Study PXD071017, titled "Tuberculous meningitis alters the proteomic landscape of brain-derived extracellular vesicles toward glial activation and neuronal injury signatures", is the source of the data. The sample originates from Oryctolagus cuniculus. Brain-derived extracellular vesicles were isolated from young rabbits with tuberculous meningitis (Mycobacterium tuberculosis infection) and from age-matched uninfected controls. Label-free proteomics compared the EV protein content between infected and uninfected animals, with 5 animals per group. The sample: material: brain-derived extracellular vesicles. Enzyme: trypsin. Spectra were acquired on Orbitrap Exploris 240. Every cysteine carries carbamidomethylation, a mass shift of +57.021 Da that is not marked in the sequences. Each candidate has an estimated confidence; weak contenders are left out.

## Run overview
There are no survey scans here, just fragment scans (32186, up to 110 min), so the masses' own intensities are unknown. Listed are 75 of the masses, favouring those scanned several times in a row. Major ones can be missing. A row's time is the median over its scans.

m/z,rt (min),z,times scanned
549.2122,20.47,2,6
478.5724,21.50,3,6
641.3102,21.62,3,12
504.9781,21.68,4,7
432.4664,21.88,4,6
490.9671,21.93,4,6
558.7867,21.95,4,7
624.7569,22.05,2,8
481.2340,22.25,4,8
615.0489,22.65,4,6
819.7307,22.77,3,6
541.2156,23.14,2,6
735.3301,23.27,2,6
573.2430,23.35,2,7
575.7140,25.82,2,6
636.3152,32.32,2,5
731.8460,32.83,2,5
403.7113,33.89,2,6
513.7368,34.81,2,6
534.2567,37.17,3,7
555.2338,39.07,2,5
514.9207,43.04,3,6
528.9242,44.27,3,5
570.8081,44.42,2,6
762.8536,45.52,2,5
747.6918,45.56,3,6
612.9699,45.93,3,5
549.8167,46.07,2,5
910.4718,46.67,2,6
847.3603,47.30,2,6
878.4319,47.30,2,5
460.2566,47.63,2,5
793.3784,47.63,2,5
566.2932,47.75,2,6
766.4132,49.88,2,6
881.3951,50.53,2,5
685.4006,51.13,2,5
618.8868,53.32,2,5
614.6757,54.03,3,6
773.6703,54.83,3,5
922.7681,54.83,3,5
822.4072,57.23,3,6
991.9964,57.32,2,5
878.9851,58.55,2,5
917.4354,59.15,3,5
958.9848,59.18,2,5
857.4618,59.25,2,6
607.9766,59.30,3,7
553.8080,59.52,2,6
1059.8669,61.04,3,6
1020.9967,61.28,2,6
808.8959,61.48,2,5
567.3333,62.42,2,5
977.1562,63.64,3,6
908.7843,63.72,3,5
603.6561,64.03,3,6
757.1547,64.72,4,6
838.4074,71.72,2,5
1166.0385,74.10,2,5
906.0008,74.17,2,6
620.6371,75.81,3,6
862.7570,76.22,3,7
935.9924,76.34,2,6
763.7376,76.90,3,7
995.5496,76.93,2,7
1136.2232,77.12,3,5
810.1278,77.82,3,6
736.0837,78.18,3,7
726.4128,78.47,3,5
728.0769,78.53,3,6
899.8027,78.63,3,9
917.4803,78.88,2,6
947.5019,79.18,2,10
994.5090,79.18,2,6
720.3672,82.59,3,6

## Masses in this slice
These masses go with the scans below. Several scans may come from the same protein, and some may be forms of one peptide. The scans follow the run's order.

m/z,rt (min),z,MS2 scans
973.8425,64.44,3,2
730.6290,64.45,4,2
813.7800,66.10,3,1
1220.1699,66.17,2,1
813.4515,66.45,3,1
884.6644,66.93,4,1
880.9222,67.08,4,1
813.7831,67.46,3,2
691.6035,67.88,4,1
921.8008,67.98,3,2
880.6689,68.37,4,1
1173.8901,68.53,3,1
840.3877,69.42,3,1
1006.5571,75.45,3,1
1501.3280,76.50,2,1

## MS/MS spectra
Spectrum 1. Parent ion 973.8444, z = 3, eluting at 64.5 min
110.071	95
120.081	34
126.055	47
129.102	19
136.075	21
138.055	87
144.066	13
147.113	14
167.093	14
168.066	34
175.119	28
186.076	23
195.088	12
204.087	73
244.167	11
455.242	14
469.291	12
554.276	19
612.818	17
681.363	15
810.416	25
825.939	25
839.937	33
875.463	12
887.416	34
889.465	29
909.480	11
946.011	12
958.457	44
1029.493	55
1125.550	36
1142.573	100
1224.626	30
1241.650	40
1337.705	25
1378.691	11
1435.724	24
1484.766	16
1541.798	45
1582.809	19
Fragment assignments: 110.071: imm. H | 120.081: imm. F | 167.093: int(GH-CO) | 175.119: y1 | 195.088: int(GH) | 455.242: b9++ | 469.291: b5 | 554.276: b11-H2O++ | 612.818: b12++ | 681.363: b7 | 810.416: b8 | 839.937: b16++ | 887.416: y8 | 889.465: b17++ | 909.480: b9 | 946.011: b18++ | 958.457: y9 | 1029.493: y10 | 1125.550: b11 | 1142.573: y11 | 1224.626: b12 | 1241.650: y12 | 1337.705: b13 | 1378.691: y13 | 1435.724: y14 | 1484.766: b14 | 1541.798: b15 | 1582.809: y15
Ranked matches:
1. RAAVAPDEVSEVIFGHVLAAGCGQNPVR - 90%

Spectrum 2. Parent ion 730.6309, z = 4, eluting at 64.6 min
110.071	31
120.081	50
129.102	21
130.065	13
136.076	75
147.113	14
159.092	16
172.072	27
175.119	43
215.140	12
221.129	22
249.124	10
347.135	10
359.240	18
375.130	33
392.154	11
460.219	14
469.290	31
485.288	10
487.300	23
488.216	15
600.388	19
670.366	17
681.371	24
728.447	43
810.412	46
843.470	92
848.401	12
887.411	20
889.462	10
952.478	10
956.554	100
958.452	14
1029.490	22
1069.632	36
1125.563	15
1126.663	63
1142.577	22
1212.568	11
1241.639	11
Same neutral mass as scan 1, at another charge and at about the same time. Shared peaks include that scan's b11, b17++, y1, y8, y9, y10, y11 and y12.
Fragment assignments: 110.071: imm. H | 120.081: imm. F | 175.119: y1 | 469.290: b5 | 485.288: y4 | 670.366: y6 | 681.371: b7 | 810.412: b8 | 887.411: y8 | 889.462: b17++ | 958.452: y9 | 1029.490: y10 | 1125.563: b11 | 1142.577: y11 | 1241.639: y12
Ranked matches:
1. RAAVAPDEVSEVIFGHVLAAGCGQNPVR - 90%
Likely interfering peptide: GNYGLLDQIQALR, 2+, precursor 730.90. Ions: 172.072: b2 | 359.240: y3 | 392.154: b4 | 487.300: y4 | 600.388: y5 | 728.447: y6 | 843.470: y7 | 956.554: y8 | 1069.632: y9 | 1126.663: y10

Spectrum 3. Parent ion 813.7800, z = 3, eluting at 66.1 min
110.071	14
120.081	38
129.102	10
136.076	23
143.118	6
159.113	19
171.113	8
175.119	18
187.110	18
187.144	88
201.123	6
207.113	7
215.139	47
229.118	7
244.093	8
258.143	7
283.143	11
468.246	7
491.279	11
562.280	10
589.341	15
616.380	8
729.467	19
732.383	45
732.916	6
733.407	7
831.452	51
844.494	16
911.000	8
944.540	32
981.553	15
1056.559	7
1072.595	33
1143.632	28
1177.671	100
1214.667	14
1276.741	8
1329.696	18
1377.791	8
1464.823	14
Fragment assignments: 110.071: imm. H | 120.081: imm. F | 143.118: int(IG-CO) | 171.113: int(IG) | 175.119: y1 | 187.144: a2 | 201.123: int(LS) | 215.139: b2 | 229.118: int(DL) | 244.093: int(N(deam)GA) | 491.279: y9++ | 589.341: y11++ | 616.380: y6 | 729.467: y7 | 732.916: y14++ | 844.494: y8 | 911.000: y18++ | 981.553: y9 | 1056.559: y21++ | 1177.671: y11 | 1276.741: y12 | 1377.791: y13 | 1464.823: y14
Ranked matches:
1. TIIGSFN(deam)GALSTVPVHDLGATVIR - 95%

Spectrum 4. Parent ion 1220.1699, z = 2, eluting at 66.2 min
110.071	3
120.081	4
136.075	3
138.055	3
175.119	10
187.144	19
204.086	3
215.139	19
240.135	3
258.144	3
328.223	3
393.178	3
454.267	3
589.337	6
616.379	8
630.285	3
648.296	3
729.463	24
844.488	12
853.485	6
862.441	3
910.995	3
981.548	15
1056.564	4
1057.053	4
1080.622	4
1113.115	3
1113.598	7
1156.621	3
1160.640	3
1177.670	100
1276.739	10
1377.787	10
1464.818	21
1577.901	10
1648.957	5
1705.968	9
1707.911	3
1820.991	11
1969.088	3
Same neutral mass as scan 3, in a different charge state and at about the same time. Recurring here: scan 3's y8, y9, y11, y12, y13, y14, y18++ and y21++.
Fragment assignments: 110.071: imm. H | 120.081: imm. F | 175.119: y1 | 187.144: a2 | 215.139: b2 | 240.135: int(IGS-H2O) | 258.144: int(IGS) | 328.223: b3 | 454.267: b5-H2O | 616.379: y6 | 729.463: y7 | 844.488: y8 | 853.485: y17++ | 910.995: y18++ | 981.548: y9 | 1056.564: y21++ | 1080.622: y10 | 1160.640: y11-NH3 | 1177.670: y11 | 1276.739: y12 | 1377.787: y13 | 1464.818: y14 | 1577.901: y15 | 1705.968: y17 | 1820.991: y18
Ranked matches:
1. TIIGSFN(deam)GALSTVPVHDLGATVIR - 99%

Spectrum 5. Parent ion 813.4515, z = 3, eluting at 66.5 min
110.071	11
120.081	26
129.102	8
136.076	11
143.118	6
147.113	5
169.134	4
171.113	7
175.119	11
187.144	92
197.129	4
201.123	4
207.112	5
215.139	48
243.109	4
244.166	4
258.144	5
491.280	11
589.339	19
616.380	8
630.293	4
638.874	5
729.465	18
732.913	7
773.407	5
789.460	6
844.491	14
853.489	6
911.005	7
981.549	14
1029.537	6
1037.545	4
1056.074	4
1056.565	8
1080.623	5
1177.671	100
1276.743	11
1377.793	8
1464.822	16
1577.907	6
Relative to scan 3, the neutral mass is about 0.99 Da lighter. Recurring here: that scan's y9, y9++, y11, y11++, y12, y13, y14 and y14++. Moved by the same mass, divided by the ion's charge: that scan's y21++ to 1056.074.
Fragment assignments: 110.071: imm. H | 120.081: imm. F | 143.118: int(IG-CO) | 171.113: int(IG) | 175.119: y1 | 187.144: a2 | 197.129: b2-H2O | 201.123: int(LS) | 215.139: b2 | 243.109: int(NGA) | 258.144: int(IGS) | 491.280: y9++ | 589.339: y11++ | 616.380: y6 | 638.874: y12++ | 729.465: y7 | 732.913: y14++ | 789.460: y15++ | 844.491: y8 | 853.489: y17++ | 981.549: y9 | 1056.074: y21++ | 1080.623: y10 | 1177.671: y11 | 1276.743: y12 | 1377.793: y13 | 1464.822: y14 | 1577.907: y15
Ranked matches:
1. TIIGSFNGALSTVPVHDLGATVIR - 99%

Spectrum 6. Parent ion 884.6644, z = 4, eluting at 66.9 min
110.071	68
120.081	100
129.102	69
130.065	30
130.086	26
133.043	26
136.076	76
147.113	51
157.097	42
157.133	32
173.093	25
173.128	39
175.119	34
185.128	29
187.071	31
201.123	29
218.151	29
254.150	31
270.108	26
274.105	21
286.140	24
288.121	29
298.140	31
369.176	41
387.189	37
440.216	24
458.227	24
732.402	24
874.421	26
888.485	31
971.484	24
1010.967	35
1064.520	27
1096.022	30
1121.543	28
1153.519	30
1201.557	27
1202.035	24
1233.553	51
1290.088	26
Fragment assignments: 110.071: imm. H | 120.081: imm. F | 129.102: a2 | 130.086: y1-NH3 | 133.043: imm. C(cam) | 136.076: imm. Y | 147.113: y1 | 157.097: b2 | 157.133: int(AL-CO) | 173.093: int(TA) | 185.128: int(AL) | 187.071: int(GE) | 201.123: y2-NH3 | 218.151: y2 | 270.108: int(GET-H2O) | 274.105: int(ADS) | 286.140: b3 | 288.121: int(GET) | 369.176: b4-H2O | 387.189: b4 | 440.216: b5-H2O | 458.227: b5 | 732.402: y7 | 888.485: y9 | 1010.967: y18++ | 1096.022: y20++ | 1153.519: y21++ | 1201.557: y22-CH4SO++ | 1233.553: y22++ | 1290.088: y23++
Ranked matches:
1. VGETALADSILCDGLTDAFHNYHM(ox)GVTAENVAK - 90%

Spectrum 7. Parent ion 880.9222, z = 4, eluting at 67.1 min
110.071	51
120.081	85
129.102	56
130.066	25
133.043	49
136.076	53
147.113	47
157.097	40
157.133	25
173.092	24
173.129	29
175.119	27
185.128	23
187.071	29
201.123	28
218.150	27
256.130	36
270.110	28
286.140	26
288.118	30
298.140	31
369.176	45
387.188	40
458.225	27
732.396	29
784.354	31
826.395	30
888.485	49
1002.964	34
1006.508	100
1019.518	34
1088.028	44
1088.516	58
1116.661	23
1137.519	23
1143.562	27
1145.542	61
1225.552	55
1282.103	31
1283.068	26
Fragment assignments: 110.071: imm. H | 120.081: imm. F | 129.102: a2 | 133.043: imm. C(cam) | 136.076: imm. Y | 147.113: y1 | 157.097: b2 | 157.133: int(AL-CO) | 173.092: int(TA) | 185.128: int(AL) | 187.071: int(GE) | 201.123: y2-NH3 | 218.150: y2 | 270.110: int(GET-H2O) | 286.140: b3 | 288.118: int(GET) | 369.176: b4-H2O | 387.188: b4 | 458.225: b5 | 732.396: y7 | 826.395: b9-H2O | 888.485: y9 | 1002.964: y18++ | 1019.518: y10 | 1088.028: y20++ | 1145.542: y21++ | 1225.552: y22++ | 1282.103: y23++
Ranked matches:
1. VGETALADSILCDGLTDAFHNYHMGVTAENVAK at M+1 - 90%

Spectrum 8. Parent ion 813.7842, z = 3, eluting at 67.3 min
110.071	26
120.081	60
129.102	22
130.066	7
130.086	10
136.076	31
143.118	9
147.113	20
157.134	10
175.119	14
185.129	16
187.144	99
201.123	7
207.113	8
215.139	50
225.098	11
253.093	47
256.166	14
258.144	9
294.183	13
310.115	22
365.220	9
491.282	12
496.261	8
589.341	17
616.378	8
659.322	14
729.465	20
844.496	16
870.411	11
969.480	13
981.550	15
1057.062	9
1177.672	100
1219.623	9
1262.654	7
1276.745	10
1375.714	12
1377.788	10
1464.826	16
Fragment assignments: 110.071: imm. H | 120.081: imm. F | 157.134: int(AL-CO) | 175.119: y1 | 185.129: int(AL) | 187.144: a2 | 201.123: int(LS) | 215.139: b2 | 225.098: int(HD-CO) | 253.093: int(HD) | 258.144: int(IGS) | 491.282: y9++ | 589.341: y11++ | 616.378: y6 | 729.465: y7 | 844.496: y8 | 981.550: y9 | 1177.672: y11 | 1276.745: y12 | 1377.788: y13 | 1464.826: y14
Ranked matches:
1. TIIGSFNGALSTVPVHDLGATVIR at M+1 - 55%
2. TIIGSFN(deam)GALSTVPVHDLGATVIR - 30%
Either deamidation, or the instrument picked a heavier isotope.

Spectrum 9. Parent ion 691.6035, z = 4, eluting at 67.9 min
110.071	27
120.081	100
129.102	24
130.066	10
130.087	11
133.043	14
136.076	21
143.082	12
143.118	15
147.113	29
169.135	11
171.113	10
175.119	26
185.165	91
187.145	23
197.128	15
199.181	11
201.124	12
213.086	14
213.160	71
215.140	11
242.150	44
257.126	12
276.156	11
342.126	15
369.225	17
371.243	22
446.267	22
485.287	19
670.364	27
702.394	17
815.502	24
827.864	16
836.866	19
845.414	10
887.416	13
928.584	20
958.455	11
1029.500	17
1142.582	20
Against scan 2, the neutral mass is about 156.11 Da lighter. The peaks in common include scan 2's y1, y4, y6, y8, y9, y10 and y11.
Fragment assignments: 110.071: imm. H | 120.081: imm. F | 133.043: imm. C(cam) | 143.082: b2 | 175.119: y1 | 242.150: b3 | 371.243: y3 | 485.287: y4 | 670.364: y6 | 887.416: y8 | 958.455: y9 | 1029.500: y10 | 1142.582: y11
Ranked matches:
1. AAVAPDEVSEVIFGHVLAAGCGQNPVR - 90%

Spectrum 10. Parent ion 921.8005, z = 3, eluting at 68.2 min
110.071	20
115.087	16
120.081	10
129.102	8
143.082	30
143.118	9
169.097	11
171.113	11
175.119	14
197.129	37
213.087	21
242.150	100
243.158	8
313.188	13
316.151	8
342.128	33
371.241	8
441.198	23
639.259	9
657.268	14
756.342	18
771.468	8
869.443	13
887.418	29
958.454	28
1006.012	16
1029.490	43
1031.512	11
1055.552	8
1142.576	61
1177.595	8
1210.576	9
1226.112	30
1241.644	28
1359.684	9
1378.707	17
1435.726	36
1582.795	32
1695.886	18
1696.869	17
Same neutral mass as scan 9, in a different charge state and at about the same time. Recurring here: scan 9's b2, b3, y1, y3, y8, y9, y10 and y11.
Fragment assignments: 110.071: imm. H | 115.087: a2 | 120.081: imm. F | 143.082: b2 | 143.118: int(AV-CO) | 169.097: int(AP) | 171.113: int(AV) | 175.119: y1 | 197.129: int(PV) | 213.087: int(PD) | 242.150: b3 | 313.188: b4 | 316.151: int(EVS) | 342.128: int(PDE) | 371.241: y3 | 441.198: int(PDEV) | 887.418: y8 | 958.454: y9 | 1006.012: y19++ | 1029.490: y10 | 1055.552: y20++ | 1142.576: y11 | 1177.595: y22++ | 1226.112: y23++ | 1241.644: y12 | 1378.707: y13 | 1435.726: y14 | 1582.795: y15 | 1695.886: y16
Ranked matches:
1. AAVAPDEVSEVIFGHVLAAGCGQNPVR - 99%

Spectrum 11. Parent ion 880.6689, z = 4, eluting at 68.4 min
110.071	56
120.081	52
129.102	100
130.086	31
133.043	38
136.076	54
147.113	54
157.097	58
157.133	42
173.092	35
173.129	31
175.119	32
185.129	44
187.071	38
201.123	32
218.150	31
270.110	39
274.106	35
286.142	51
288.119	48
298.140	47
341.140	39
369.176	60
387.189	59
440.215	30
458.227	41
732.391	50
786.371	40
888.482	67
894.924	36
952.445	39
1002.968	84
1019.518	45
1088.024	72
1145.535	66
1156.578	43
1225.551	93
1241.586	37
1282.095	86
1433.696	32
Compared with scan 6, the neutral mass is about 15.98 Da lighter. The peaks in common include that scan's b2, b3, b4, b5, y1, y2, y7 and y9. Moved by the same mass, divided by the ion's charge: scan 6's y18++ to 1002.968, y20++ to 1088.024, y21++ to 1145.535, y22++ to 1225.551, y23++ to 1282.095.
Fragment assignments: 110.071: imm. H | 120.081: imm. F | 129.102: a2 | 130.086: y1-NH3 | 133.043: imm. C(cam) | 136.076: imm. Y | 147.113: y1 | 157.097: b2 | 157.133: int(AL-CO) | 173.092: int(TA) | 185.129: int(AL) | 187.071: int(GE) | 201.123: y2-NH3 | 218.150: y2 | 270.110: int(GET-H2O) | 274.106: int(ADS) | 286.142: b3 | 288.119: int(GET) | 369.176: b4-H2O | 387.189: b4 | 440.215: b5-H2O | 458.227: b5 | 732.391: y7 | 888.482: y9 | 894.924: y16++ | 952.445: y17++ | 1002.968: y18++ | 1019.518: y10 | 1088.024: y20++ | 1145.535: y21++ | 1156.578: y11 | 1225.551: y22++ | 1282.095: y23++ | 1433.696: y13
Ranked matches:
1. VGETALADSILCDGLTDAFHNYHMGVTAENVAK - 99%

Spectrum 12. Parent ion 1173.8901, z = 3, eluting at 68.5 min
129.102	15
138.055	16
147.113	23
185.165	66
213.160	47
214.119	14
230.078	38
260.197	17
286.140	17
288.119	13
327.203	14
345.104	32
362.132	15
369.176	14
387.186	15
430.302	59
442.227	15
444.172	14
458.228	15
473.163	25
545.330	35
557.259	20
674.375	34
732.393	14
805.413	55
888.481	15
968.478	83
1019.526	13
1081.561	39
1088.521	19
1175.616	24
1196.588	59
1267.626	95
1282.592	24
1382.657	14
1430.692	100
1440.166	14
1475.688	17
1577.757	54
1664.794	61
Same neutral mass as scan 11, at another charge and at about the same time. The peaks in common include scan 11's b3, b4, b5, y1, y7, y9 and y10.
Fragment assignments: 129.102: a2 | 147.113: y1 | 286.140: b3 | 369.176: b4-H2O | 387.186: b4 | 458.228: b5 | 732.393: y7 | 888.481: y9 | 1019.526: y10
Ranked matches:
1. VGETALADSILCDGLTDAFHNYHMGVTAENVAK - 60%

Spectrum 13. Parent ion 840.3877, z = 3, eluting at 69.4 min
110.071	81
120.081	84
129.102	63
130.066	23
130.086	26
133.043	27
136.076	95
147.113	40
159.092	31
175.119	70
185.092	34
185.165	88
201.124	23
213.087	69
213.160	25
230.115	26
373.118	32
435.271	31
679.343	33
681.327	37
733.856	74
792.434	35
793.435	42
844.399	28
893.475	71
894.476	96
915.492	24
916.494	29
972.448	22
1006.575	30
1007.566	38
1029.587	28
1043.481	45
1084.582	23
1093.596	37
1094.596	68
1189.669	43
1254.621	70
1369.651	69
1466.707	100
Fragment assignments: nothing assigned
Ranked matches: not identified

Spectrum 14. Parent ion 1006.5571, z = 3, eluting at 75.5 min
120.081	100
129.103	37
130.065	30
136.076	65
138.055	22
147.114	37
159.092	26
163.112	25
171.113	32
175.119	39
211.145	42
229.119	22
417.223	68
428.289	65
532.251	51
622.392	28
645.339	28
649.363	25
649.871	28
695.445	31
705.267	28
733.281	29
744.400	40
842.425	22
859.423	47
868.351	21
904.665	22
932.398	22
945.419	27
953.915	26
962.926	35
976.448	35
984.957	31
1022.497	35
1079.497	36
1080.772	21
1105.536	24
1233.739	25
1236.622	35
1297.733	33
Fragment assignments: 129.103: y1-H2O | 147.114: y1 | 159.092: imm. W | 171.113: b2 | 428.289: y4 | 649.363: y13++ | 649.871: y13++ iso1 | 695.445: y7 | 1297.733: y13
Ranked matches:
1. GLVPLAQIVSWAQAGVEPSIM(ox)GTGPIPAIK at M+1 - 60%

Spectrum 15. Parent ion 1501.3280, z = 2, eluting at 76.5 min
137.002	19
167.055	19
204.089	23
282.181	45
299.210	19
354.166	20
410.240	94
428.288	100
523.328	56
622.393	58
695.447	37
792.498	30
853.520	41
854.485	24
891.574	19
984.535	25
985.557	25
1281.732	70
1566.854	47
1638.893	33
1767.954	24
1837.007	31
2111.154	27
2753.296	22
Fragment assignments: 282.181: int(PLA) | 410.240: int(PLAQ) | 428.288: y4 | 523.328: int(PLAQI) | 622.393: int(PLAQIV) | 695.447: y7 | 792.498: b8 | 853.520: y9 | 891.574: b9 | 1281.732: y13 | 1566.854: y16 | 1837.007: y19
Ranked matches:
1. GLVPLAQIVSWAQAGVEPSIMGTGPIPAIK at M+1 - 85%

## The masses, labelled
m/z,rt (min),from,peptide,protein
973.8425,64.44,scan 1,RAAVAPDEVSEVIFGHVLAAGCGQNPVR,ACAT2
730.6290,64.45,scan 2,RAAVAPDEVSEVIFGHVLAAGCGQNPVR,ACAT2
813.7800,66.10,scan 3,TIIGSFN(deam)GALSTVPVHDLGATVIR,ACAT2
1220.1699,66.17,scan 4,TIIGSFN(deam)GALSTVPVHDLGATVIR,ACAT2
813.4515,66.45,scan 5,TIIGSFNGALSTVPVHDLGATVIR,ACAT2
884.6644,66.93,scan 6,VGETALADSILCDGLTDAFHNYHM(ox)GVTAENVAK,ACAT2
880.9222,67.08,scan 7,VGETALADSILCDGLTDAFHNYHMGVTAENVAK at M+1,ACAT2
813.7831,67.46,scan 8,TIIGSFNGALSTVPVHDLGATVIR at M+1 (uncertain),ACAT2
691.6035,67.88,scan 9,AAVAPDEVSEVIFGHVLAAGCGQNPVR,ACAT2
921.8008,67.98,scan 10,AAVAPDEVSEVIFGHVLAAGCGQNPVR,ACAT2
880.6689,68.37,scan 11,VGETALADSILCDGLTDAFHNYHMGVTAENVAK,ACAT2
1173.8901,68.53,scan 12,VGETALADSILCDGLTDAFHNYHMGVTAENVAK (uncertain),"ACAT2, if the peptide is right"
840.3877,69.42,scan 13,unassigned,-
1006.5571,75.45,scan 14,GLVPLAQIVSWAQAGVEPSIM(ox)GTGPIPAIK at M+1 (uncertain),"ACAT2, if the peptide is right"
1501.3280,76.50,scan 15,GLVPLAQIVSWAQAGVEPSIMGTGPIPAIK at M+1,ACAT2

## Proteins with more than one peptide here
- Scans 1, 2, 3, 4, 5, 6, 7, 8, 9, 10, 11 and 15: 5 peptides of Acetyl-CoA acetyltransferase 2 (ACAT2, G1T671). These scans cover residues 16-39, 44-71, 137-169 and 273-302 of its 397 residues. Scans 12 and 14 may belong here too.